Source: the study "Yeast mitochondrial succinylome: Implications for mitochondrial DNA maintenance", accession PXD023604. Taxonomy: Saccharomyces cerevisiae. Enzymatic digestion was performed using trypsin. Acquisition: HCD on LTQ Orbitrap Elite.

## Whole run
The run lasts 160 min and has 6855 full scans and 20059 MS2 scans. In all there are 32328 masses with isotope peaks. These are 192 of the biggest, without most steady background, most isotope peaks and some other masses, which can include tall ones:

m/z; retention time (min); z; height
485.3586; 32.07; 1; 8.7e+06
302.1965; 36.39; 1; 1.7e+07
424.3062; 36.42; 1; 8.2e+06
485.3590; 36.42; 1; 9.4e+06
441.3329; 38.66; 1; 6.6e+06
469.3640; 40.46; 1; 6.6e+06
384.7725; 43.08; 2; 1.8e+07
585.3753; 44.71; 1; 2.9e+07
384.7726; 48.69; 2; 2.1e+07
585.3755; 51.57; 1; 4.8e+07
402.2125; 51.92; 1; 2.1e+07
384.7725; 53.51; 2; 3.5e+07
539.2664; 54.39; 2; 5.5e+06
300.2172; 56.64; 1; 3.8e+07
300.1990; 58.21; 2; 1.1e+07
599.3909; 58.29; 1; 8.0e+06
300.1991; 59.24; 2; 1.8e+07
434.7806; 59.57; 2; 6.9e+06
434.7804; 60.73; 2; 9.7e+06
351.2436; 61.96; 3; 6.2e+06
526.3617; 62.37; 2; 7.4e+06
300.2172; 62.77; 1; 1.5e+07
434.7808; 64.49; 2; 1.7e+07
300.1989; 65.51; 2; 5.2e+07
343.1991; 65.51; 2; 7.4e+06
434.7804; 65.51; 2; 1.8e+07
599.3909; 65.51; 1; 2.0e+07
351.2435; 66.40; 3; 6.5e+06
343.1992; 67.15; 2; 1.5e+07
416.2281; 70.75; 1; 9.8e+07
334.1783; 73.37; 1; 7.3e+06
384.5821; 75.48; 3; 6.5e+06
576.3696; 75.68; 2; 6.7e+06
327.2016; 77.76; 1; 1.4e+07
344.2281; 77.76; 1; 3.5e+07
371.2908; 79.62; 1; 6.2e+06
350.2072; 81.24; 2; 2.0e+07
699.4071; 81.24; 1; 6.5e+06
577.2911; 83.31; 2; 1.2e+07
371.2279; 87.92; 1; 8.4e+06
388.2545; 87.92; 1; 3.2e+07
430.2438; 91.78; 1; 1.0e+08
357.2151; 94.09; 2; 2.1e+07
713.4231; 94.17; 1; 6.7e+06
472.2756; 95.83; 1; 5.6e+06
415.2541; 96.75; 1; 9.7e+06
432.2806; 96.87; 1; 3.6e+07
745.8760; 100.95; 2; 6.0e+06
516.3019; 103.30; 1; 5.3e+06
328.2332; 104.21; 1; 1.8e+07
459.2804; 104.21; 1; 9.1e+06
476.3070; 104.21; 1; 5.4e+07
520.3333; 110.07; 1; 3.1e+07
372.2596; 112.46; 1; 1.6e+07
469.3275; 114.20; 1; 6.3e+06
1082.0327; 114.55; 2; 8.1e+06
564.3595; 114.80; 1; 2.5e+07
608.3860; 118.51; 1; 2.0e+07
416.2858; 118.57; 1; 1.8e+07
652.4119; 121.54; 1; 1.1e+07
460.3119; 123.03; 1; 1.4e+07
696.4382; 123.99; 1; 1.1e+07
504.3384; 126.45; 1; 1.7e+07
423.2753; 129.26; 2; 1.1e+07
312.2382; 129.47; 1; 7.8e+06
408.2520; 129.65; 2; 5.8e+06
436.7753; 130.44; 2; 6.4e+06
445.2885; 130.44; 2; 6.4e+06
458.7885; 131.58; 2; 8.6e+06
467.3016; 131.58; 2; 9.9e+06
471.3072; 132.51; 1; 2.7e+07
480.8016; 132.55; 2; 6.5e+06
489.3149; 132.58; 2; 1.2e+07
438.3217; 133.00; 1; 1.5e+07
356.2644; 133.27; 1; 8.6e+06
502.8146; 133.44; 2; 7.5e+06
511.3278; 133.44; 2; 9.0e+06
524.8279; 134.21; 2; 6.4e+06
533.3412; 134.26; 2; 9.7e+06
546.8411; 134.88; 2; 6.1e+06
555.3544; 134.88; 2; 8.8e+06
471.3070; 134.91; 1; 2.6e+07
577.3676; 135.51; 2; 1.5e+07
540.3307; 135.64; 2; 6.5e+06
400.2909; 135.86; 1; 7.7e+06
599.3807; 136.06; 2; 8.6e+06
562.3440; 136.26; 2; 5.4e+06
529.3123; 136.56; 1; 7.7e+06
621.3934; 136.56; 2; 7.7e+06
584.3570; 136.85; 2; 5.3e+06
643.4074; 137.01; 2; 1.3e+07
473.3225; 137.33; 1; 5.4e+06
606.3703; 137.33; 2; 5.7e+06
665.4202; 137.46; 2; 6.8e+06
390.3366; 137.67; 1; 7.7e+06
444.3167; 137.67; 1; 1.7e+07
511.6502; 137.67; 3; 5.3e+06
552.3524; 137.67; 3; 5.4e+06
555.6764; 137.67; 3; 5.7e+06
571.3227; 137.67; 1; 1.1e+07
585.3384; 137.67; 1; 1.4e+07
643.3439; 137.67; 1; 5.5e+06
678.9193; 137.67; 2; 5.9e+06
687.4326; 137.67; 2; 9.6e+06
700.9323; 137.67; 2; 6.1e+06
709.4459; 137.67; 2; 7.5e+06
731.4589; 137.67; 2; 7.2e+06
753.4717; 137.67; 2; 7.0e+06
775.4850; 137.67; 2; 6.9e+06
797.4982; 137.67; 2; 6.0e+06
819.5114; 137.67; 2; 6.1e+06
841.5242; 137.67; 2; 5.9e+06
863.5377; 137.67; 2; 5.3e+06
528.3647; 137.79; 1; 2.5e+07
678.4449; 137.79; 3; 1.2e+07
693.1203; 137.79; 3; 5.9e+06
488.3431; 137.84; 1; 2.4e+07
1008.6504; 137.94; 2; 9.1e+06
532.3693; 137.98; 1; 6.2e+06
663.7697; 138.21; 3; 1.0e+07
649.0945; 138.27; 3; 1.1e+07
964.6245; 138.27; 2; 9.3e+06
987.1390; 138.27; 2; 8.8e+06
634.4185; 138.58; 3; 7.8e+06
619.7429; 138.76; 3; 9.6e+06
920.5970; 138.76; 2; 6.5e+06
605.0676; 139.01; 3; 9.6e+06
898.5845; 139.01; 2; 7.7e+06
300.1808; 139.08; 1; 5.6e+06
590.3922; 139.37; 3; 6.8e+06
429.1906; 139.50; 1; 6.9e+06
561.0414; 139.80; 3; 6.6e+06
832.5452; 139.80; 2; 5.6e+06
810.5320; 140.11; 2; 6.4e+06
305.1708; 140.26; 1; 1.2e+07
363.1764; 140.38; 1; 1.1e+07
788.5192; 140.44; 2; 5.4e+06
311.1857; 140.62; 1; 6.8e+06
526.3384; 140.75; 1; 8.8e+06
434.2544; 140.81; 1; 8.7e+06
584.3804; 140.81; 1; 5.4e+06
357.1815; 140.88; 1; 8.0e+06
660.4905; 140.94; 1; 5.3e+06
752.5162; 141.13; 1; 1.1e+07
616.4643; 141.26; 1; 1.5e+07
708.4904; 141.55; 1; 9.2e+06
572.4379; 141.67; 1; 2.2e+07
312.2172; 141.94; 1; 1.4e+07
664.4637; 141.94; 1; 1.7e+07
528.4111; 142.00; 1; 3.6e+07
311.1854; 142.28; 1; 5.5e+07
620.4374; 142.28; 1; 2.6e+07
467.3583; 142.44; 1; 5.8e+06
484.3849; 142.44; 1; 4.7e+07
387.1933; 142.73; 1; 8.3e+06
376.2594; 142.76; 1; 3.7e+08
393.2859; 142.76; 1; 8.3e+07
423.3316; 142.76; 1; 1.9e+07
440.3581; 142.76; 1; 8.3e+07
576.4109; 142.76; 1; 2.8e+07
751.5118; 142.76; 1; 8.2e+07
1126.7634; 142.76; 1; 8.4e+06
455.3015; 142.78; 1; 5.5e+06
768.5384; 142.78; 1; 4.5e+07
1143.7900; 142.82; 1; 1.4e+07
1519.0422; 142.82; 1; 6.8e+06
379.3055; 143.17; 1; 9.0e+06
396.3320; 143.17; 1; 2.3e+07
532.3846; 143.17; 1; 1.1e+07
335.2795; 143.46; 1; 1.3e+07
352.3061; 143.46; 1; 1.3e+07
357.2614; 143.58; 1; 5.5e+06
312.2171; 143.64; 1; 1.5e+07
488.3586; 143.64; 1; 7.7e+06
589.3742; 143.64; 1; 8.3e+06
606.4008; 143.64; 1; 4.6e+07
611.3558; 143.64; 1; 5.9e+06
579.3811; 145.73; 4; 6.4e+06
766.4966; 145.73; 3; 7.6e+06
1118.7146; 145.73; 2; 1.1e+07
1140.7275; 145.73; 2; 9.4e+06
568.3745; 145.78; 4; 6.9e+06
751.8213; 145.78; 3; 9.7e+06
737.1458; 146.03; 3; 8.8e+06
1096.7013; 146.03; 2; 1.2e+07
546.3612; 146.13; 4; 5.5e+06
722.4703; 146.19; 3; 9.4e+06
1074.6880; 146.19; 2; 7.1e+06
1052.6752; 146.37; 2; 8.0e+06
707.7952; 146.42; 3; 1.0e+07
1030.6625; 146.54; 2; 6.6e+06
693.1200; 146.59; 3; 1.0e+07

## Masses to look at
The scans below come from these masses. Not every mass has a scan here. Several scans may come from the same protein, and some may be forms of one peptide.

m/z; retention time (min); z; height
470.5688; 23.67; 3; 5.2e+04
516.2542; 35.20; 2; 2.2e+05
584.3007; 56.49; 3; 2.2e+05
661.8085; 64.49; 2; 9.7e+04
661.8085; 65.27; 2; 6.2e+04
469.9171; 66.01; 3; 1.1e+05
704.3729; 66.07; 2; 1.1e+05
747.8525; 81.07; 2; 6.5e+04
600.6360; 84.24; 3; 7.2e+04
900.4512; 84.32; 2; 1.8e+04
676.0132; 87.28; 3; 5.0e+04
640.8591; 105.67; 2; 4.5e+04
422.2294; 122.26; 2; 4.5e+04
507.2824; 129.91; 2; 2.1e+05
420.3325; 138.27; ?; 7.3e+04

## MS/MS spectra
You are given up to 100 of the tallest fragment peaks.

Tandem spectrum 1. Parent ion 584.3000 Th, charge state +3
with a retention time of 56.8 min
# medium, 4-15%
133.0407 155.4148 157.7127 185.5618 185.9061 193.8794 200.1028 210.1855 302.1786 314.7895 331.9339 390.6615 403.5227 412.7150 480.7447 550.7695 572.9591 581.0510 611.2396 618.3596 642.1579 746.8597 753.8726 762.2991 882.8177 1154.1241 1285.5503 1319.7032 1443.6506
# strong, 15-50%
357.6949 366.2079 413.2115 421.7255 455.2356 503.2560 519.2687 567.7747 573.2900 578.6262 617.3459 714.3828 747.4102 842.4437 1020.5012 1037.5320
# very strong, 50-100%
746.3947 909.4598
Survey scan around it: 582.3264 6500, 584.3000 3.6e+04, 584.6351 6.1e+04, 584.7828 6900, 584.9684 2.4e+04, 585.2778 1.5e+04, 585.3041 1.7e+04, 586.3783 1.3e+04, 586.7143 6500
Explained peaks: 200.1028 = QA internal | 357.6949 = b6(2+) | 412.7150 = b7-H2O(2+) | 413.2115 = b7-NH3(2+) | 421.7255 = b7(2+) | 455.2356 = y6(2+) | 503.2560 = b8(2+) | 519.2687 = y7(2+) | 567.7747 = b9(2+) | 578.6262 = prec-NH3(3+) | 617.3459 = y4 | 714.3828 = b6 | 746.3947 = y5 | 842.4437 = b7 | 909.4598 = y6 | 1020.5012 = y7-NH3 | 1037.5320 = y7
Possible peptides:
* KKEEQAQYEEKLK[+100.0160] (0.90)
Source protein: ATP synthase subunit e, mitochondrial (TIM11, P81449)

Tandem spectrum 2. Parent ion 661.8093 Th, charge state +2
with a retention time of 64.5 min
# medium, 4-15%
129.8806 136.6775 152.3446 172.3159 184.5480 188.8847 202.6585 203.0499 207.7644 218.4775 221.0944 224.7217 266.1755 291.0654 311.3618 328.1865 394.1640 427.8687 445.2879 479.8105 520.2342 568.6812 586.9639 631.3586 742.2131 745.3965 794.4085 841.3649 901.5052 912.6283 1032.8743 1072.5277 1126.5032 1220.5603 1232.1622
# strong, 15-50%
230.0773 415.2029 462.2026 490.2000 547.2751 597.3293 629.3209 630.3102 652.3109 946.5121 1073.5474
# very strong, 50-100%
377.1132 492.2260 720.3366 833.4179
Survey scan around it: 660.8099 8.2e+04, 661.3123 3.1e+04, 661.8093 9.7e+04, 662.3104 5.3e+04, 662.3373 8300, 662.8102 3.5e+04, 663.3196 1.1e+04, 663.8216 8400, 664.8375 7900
Explained peaks: 230.0773 = b2 | 377.1132 = b3 | 462.2026 = a4 | 490.2000 = b4 | 492.2260 = y4 | 547.2751 = y8(2+) | 720.3366 = y5 | 833.4179 = y6 | 946.5121 = y7
Possible peptides:
* NDM[+15.9949]ILK[+100.0160]C[+57.0215]NAK (0.95)
Source protein: ATP synthase subunit e, mitochondrial (TIM11, P81449)

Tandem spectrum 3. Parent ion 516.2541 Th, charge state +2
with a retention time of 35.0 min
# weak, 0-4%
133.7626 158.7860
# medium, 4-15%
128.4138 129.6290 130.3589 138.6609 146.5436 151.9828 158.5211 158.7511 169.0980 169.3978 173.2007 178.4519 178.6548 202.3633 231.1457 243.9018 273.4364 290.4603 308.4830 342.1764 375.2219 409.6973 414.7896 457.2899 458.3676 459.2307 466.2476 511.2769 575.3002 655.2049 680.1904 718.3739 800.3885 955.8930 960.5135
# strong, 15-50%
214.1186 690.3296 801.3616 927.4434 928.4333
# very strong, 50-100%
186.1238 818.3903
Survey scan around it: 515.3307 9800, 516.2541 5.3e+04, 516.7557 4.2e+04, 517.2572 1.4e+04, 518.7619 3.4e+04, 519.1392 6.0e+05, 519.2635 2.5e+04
Explained peaks: 186.1238 = a2 | 214.1186 = b2 | 342.1764 = b3 | 375.2219 = y2 | 409.6973 = y6(2+) | 459.2307 = y7(2+) | 575.3002 = y4 | 690.3296 = y5 | 801.3616 = y6-NH3 | 818.3903 = y6
Possible peptides:
* NVQDEAKK[+100.0160] (0.80)
* NVQDEAK[+100.0160]K (0.15)
Localization is not certain.
Source protein: Oxaloacetate tautomerase FMP41, mitochondrial (FMP41, P53889)

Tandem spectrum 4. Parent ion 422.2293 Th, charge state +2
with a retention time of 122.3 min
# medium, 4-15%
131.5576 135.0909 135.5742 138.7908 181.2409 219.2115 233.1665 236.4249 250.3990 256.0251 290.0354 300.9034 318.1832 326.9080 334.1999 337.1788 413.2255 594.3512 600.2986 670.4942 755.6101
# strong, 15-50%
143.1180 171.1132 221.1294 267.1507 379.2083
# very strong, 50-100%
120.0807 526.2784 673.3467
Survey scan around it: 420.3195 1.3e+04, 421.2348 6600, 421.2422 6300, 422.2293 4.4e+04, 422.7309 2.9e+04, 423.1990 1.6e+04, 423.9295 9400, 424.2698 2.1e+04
Explained peaks: 120.0807 = immonium F | 143.1180 = a2 | 171.1132 = b2 | 318.1832 = b3 | 337.1788 = y5(2+) | 379.2083 = y3 | 413.2255 = prec-H2O(2+) | 526.2784 = y4 | 673.3467 = y5
Possible peptides:
* GLFFGFR (0.85)
Source protein: ATP synthase subunit e, mitochondrial (TIM11, P81449)

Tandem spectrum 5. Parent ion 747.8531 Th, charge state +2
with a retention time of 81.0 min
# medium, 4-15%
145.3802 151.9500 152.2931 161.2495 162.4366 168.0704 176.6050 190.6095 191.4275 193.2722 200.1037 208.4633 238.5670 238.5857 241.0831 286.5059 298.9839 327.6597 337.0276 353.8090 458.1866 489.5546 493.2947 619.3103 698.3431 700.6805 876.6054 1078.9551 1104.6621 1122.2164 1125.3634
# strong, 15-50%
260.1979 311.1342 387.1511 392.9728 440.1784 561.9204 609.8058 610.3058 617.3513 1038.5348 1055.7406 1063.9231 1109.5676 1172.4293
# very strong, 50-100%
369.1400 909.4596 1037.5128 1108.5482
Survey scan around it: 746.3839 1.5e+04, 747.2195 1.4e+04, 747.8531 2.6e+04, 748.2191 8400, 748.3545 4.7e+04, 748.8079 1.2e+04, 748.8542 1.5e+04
Relative to scan 1, this peptide measures about 256.19 Da lighter. Recurring here: that scan's y4, y6 and y7. Moved by the same mass: that scan's b6 to 458.1866 (b4 here).
Explained peaks: 200.1037 = QA internal | 241.0831 = b2-H2O | 260.1979 = y2 | 369.1400 = b3-H2O | 387.1511 = b3 | 440.1784 = b4-H2O | 458.1866 = b4 | 609.8058 = y9-H2O(2+) | 610.3058 = y9-NH3(2+) | 617.3513 = y4 | 909.4596 = y6 | 1037.5128 = y7 | 1108.5482 = y8
Possible peptides:
* EEQAQYEEK[+100.0160]LK (0.90)
* EEQAQYEEKLK[+100.0160] (0.10)
Localization is not certain.
Source protein: ATP synthase subunit e, mitochondrial (TIM11, P81449)

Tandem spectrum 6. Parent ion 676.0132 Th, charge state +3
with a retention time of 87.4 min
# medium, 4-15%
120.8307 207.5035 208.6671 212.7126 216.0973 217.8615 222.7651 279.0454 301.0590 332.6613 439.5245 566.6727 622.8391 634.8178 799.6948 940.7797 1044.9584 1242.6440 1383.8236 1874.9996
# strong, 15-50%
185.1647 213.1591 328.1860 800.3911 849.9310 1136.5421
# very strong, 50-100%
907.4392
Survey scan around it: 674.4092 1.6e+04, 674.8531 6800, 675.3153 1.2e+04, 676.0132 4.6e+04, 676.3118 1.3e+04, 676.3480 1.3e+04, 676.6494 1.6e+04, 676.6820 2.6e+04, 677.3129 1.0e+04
Explained peaks: 185.1647 = a2 | 213.1591 = b2 | 328.1860 = b3 | 800.3911 = y13(2+) | 849.9310 = y14(2+) | 907.4392 = y15(2+)
Possible peptides:
* LVDVTEQPHANNK[+100.0160]GLYK (0.45)
* LVDVTEQPHANNKGLYK[+100.0160] (0.15)
Localization is not certain.
Source protein: Small ribosomal subunit protein mS23 (RSM25, P40496), if the peptide is right

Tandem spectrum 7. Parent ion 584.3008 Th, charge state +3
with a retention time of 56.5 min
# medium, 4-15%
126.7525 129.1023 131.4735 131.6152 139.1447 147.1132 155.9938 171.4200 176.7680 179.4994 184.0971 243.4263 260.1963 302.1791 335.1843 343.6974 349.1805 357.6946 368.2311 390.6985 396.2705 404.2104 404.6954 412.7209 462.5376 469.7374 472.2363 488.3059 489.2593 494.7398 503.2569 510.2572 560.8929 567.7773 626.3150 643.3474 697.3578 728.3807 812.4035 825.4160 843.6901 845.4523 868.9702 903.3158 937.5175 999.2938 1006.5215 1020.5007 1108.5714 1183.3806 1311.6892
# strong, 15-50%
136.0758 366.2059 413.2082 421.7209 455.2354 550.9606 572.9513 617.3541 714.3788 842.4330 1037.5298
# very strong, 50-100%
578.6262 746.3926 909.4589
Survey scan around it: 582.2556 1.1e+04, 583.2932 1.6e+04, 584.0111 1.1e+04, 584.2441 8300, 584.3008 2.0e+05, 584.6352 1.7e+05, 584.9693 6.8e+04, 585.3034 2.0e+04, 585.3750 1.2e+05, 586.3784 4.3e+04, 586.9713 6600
The same precursor as scan 1 and at about the same time. A modification may sit on another residue here, which would move the fragments between the two sites. Recurring here: scan 1's b7(2+), b8(2+), b9(2+), y4, y5, y6, y6(2+) and y7.
Explained peaks: 129.1023 = b2(2+) | 136.0758 = immonium Y | 147.1132 = y1 | 260.1963 = y2 | 349.1805 = b6-NH3(2+) | 357.6946 = b6(2+) | 368.2311 = b3-H2O | 412.7209 = b7-H2O(2+) | 413.2082 = b7-NH3(2+) | 421.7209 = b7(2+) | 455.2354 = y6(2+) | 488.3059 = y3 | 494.7398 = b8-NH3(2+) | 503.2569 = b8(2+) | 510.2572 = y7-H2O(2+) | 567.7773 = b9(2+) | 578.6262 = prec-NH3(3+) | 617.3541 = y4 | 626.3150 = b5-NH3 | 643.3474 = b5 | 697.3578 = b6-NH3 | 714.3788 = b6 | 728.3807 = y5-H2O | 746.3926 = y5 | 825.4160 = b7-NH3 | 842.4330 = b7 | 909.4589 = y6 | 1020.5007 = y7-NH3 | 1037.5298 = y7 | 1108.5714 = y8
Possible peptides:
* KKEEQAQYEEK[+100.0160]LK (0.90)
* KKEEQAQYEEKLK[+100.0160] (0.05)
Localization is not certain.
Source protein: ATP synthase subunit e, mitochondrial (TIM11, P81449)

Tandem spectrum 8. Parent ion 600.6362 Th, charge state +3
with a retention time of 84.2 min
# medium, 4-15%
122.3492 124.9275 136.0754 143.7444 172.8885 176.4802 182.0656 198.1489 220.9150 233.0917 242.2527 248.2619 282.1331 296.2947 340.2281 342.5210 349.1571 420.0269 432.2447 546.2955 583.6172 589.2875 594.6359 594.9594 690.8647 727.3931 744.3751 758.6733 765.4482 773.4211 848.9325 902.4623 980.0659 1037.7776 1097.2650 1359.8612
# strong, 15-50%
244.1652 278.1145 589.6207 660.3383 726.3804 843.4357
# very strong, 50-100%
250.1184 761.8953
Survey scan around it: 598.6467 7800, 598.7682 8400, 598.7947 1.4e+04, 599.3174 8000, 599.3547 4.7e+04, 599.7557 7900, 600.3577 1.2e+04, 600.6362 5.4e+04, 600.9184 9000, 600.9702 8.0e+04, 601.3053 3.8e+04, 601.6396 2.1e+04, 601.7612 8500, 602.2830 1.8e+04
Explained peaks: 136.0754 = immonium Y | 244.1652 = y2 | 250.1184 = a2 | 278.1145 = b2 | 349.1571 = b3 | 432.2447 = y4 | 546.2955 = y5 | 594.6359 = prec-H2O(3+) | 594.9594 = prec-NH3(3+) | 660.3383 = y6 | 690.8647 = y11(2+) | 726.3804 = y12(2+) | 761.8953 = y13(2+) | 773.4211 = y7 | 843.4357 = y14(2+) | 902.4623 = y8
Possible peptides:
* NYAAHIK[+100.0160]ELNNSTPK (0.99)
Source protein: Oxaloacetate tautomerase FMP41, mitochondrial (FMP41, P53889)

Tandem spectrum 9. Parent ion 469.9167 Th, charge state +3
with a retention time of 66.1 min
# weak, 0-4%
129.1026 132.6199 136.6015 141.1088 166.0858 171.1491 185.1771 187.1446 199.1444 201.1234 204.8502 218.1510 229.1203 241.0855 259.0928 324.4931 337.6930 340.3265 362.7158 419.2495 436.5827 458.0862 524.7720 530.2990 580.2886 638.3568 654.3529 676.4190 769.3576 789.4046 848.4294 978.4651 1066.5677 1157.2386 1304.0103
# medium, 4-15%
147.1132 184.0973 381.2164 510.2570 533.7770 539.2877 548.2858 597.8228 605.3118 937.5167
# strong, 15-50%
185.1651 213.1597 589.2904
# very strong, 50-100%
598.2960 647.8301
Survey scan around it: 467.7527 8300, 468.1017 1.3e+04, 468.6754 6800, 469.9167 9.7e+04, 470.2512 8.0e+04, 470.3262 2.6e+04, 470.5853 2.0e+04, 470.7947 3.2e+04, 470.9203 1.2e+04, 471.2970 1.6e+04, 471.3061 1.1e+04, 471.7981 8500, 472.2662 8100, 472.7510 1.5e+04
Explained peaks: 129.1026 = y1-H2O | 147.1132 = y1 | 185.1651 = a2 | 201.1234 = y2-NH3 | 213.1597 = b2 | 218.1510 = y2 | 229.1203 = VE internal | 259.0928 = EE internal | 381.2164 = y3 | 510.2570 = y4 | 524.7720 = y8-H2O(2+) | 533.7770 = y8(2+) | 589.2904 = y9-H2O(2+) | 598.2960 = y9(2+) | 638.3568 = y5 | 647.8301 = y10(2+) | 937.5167 = y7
Possible peptides:
* LVEEAK[+100.0160]KEYAK (0.95)
* LVEEAKK[+100.0160]EYAK (0.05)
Localization is not certain.
Source protein: ATP synthase subunit e, mitochondrial (TIM11, P81449)

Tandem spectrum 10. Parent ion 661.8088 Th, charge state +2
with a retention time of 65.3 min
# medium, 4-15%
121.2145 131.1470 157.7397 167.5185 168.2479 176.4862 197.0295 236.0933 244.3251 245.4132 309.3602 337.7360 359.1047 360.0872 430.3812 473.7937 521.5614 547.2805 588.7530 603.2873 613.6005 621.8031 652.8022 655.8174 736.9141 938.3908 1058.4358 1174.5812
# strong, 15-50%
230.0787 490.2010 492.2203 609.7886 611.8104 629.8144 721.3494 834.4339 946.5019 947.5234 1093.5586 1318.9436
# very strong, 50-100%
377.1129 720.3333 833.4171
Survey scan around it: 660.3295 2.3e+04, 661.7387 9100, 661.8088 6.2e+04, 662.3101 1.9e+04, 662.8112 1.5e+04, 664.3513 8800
Same precursor as scan 2. Shared peaks include scan 2's b2, b3, b4, y4, y5, y6, y7 and y8(2+).
Explained peaks: 230.0787 = b2 | 359.1047 = b3-H2O | 360.0872 = b3-NH3 | 377.1129 = b3 | 490.2010 = b4 | 492.2203 = y4 | 547.2805 = y8(2+) | 588.7530 = b9(2+) | 603.2873 = b5 | 652.8022 = prec-H2O(2+) | 720.3333 = y5 | 833.4171 = y6 | 946.5019 = y7 | 1093.5586 = y8
Possible peptides:
* NDM[+15.9949]ILK[+100.0160]C[+57.0215]NAK (0.95)
Source protein: ATP synthase subunit e, mitochondrial (TIM11, P81449)

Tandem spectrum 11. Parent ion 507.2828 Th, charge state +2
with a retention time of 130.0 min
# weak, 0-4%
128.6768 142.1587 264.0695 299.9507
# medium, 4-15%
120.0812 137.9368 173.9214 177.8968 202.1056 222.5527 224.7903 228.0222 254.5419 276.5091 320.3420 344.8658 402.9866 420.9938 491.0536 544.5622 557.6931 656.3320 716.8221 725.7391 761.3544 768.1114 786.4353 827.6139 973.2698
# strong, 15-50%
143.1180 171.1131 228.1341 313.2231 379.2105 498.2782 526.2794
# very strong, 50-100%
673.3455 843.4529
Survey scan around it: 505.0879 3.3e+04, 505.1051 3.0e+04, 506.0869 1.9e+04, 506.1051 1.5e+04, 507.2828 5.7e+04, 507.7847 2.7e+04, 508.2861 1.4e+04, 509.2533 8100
Compared with scan 4, the neutral mass is about 170.11 Da heavier. The peaks in common include scan 4's b2, y3, y4 and y5.
Explained peaks: 120.0812 = immonium F | 143.1180 = a2 | 171.1131 = b2 | 228.1341 = b3 | 379.2105 = y3 | 498.2782 = prec-H2O(2+) | 526.2794 = y4 | 673.3455 = y5 | 786.4353 = y6 | 843.4529 = y7
Possible peptides:
* GLGLFFGFR (0.99)
Source protein: ATP synthase subunit e, mitochondrial (TIM11, P81449)

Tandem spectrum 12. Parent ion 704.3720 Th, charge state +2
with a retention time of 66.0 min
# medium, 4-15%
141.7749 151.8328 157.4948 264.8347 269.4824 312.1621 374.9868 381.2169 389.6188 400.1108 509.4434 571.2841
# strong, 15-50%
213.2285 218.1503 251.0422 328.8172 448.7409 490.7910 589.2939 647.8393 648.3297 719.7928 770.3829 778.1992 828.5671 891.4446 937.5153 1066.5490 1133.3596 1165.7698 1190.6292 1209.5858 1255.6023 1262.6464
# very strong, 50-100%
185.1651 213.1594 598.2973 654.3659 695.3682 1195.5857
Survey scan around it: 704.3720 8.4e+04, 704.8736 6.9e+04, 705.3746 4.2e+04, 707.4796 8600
Same neutral mass as scan 9, at another charge and at about the same time. The peaks in common include that scan's b2, y2, y3, y7, y9(2+) and y10(2+).
Explained peaks: 185.1651 = a2 | 213.1594 = b2 | 218.1503 = y2 | 381.2169 = y3 | 589.2939 = y9-H2O(2+) | 598.2973 = y9(2+) | 647.8393 = y10(2+) | 695.3682 = prec-H2O(2+) | 770.3829 = b6 | 937.5153 = y7 | 1066.5490 = y8 | 1195.5857 = y9
Possible peptides:
* LVEEAK[+100.0160]KEYAK (0.65)
* LVEEAKK[+100.0160]EYAK (0.30)
Localization is not certain.
Source protein: ATP synthase subunit e, mitochondrial (TIM11, P81449)

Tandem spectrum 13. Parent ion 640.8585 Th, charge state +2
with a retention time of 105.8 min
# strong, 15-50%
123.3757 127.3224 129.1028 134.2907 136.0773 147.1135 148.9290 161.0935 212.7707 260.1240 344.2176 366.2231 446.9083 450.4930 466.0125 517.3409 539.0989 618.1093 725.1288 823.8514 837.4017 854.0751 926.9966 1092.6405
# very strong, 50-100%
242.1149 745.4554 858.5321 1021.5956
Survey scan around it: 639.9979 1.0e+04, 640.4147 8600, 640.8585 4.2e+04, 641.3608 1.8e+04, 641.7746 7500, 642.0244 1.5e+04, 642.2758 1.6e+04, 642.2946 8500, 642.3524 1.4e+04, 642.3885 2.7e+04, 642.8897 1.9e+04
Explained peaks: 129.1028 = y1-H2O | 136.0773 = immonium Y | 147.1135 = y1 | 161.0935 = a2 | 242.1149 = b3-H2O | 260.1240 = b3 | 517.3409 = y5 | 745.4554 = y6 | 858.5321 = y7 | 1021.5956 = y8 | 1092.6405 = y9
Possible peptides:
* TSAYLK[+100.0160]SGLLK (0.99)
Source protein: Small ribosomal subunit protein mS23 (RSM25, P40496)

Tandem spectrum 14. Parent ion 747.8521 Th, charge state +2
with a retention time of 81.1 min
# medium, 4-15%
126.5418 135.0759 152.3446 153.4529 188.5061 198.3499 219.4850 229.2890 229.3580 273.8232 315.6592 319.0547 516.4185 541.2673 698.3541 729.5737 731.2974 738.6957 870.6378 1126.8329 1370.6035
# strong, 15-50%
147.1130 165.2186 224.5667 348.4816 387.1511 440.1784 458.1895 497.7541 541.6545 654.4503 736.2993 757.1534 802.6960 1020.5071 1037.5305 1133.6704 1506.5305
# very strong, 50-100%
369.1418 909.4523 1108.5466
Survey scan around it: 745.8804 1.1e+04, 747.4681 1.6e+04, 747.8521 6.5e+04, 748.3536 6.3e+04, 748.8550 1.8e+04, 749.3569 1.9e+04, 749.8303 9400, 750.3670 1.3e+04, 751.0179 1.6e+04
The same precursor as scan 5 and at about the same time. The peaks in common include that scan's b3, b4, y6, y7 and y8.
Explained peaks: 147.1130 = y1 | 369.1418 = b3-H2O | 387.1511 = b3 | 440.1784 = b4-H2O | 458.1895 = b4 | 731.2974 = b6-H2O | 909.4523 = y6 | 1020.5071 = y7-NH3 | 1037.5305 = y7 | 1108.5466 = y8
Possible peptides:
* EEQAQYEEK[+100.0160]LK (0.60)
* EEQAQYEEKLK[+100.0160] (0.30)
Localization is not certain.
Source protein: ATP synthase subunit e, mitochondrial (TIM11, P81449)

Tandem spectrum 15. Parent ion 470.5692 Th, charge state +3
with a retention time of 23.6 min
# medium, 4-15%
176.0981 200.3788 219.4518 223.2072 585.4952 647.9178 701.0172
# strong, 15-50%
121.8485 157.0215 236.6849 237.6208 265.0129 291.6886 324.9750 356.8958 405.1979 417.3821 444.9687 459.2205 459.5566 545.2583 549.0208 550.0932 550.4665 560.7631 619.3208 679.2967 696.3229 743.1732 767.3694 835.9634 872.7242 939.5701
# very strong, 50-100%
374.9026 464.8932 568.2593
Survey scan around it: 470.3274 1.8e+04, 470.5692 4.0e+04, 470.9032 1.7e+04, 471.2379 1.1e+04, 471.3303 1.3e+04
Relative to scan 1, this peptide measures about 341.19 Da lighter. Moved by the same mass: scan 1's y5 to 405.1979 (y3 here), y6 to 568.2593 (y4 here), y7 to 696.3229 (y5 here).
Explained peaks: 405.1979 = y3 | 464.8932 = prec-NH3(3+) | 568.2593 = y4 | 679.2967 = y5-NH3 | 696.3229 = y5 | 767.3694 = y6
Possible peptides:
* KKEEQAQYEEK (0.65)
Source protein: ATP synthase subunit e, mitochondrial (TIM11, P81449), if the peptide is right

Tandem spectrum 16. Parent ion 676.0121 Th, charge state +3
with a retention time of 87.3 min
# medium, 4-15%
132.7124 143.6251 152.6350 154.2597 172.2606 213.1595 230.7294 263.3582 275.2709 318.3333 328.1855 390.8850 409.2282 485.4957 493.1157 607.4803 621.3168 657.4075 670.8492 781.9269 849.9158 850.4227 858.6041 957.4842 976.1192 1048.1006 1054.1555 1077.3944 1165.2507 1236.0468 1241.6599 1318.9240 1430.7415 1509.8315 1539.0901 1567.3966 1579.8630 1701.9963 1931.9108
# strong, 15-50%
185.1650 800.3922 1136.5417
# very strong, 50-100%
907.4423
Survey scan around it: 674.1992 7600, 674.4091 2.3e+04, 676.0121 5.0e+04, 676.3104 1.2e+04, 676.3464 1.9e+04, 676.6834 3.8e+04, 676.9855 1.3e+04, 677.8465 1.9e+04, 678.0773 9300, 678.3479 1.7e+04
Explained peaks: 185.1650 = a2 | 213.1595 = b2 | 328.1855 = b3 | 621.3168 = y10(2+) | 800.3922 = y13(2+) | 849.9158 = y14(2+) | 850.4227 = y14(2+)+i | 907.4423 = y15(2+)
Possible peptides:
* LVDVTEQPHANNKGLYK[+100.0160] (0.70)
* LVDVTEQPHANNK[+100.0160]GLYK (0.15)
Localization is not certain.
Source protein: Small ribosomal subunit protein mS23 (RSM25, P40496), if the peptide is right

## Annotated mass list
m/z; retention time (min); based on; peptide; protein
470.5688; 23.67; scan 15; KKEEQAQYEEK (uncertain); TIM11, if the peptide is right
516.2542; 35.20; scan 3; NVQDEAKK[+100.0160] (site uncertain); FMP41
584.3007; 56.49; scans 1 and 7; KKEEQAQYEEK[+100.0160]LK (site uncertain); TIM11
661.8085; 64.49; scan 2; NDM[+15.9949]ILK[+100.0160]C[+57.0215]NAK; TIM11
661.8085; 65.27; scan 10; NDM[+15.9949]ILK[+100.0160]C[+57.0215]NAK; TIM11
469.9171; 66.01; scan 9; LVEEAK[+100.0160]KEYAK (site uncertain); TIM11
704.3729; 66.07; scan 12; LVEEAK[+100.0160]KEYAK (site uncertain); TIM11
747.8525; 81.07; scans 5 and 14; EEQAQYEEK[+100.0160]LK (site uncertain); TIM11
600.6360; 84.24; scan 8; NYAAHIK[+100.0160]ELNNSTPK; FMP41
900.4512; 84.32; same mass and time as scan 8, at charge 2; NYAAHIK[+100.0160]ELNNSTPK; FMP41
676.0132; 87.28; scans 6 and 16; LVDVTEQPHANNKGLYK[+100.0160] (uncertain); RSM25, if the peptide is right
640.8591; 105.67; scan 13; TSAYLK[+100.0160]SGLLK; RSM25
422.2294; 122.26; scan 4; GLFFGFR; TIM11
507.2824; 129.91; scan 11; GLGLFFGFR; TIM11
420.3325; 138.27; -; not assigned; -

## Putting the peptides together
- Scans 1, 2, 4, 5, 7, 9, 10, 11, 12 and 14: 6 peptides of ATP synthase subunit e, mitochondrial (TIM11, P81449). These scans cover residues 13-55 of its 96 residues. Scan 15 may belong here too.
- Scans 3 and 8: 2 peptides of Oxaloacetate tautomerase FMP41, mitochondrial (FMP41, P53889). These scans cover residues 18-32 and 126-133 of its 259 residues.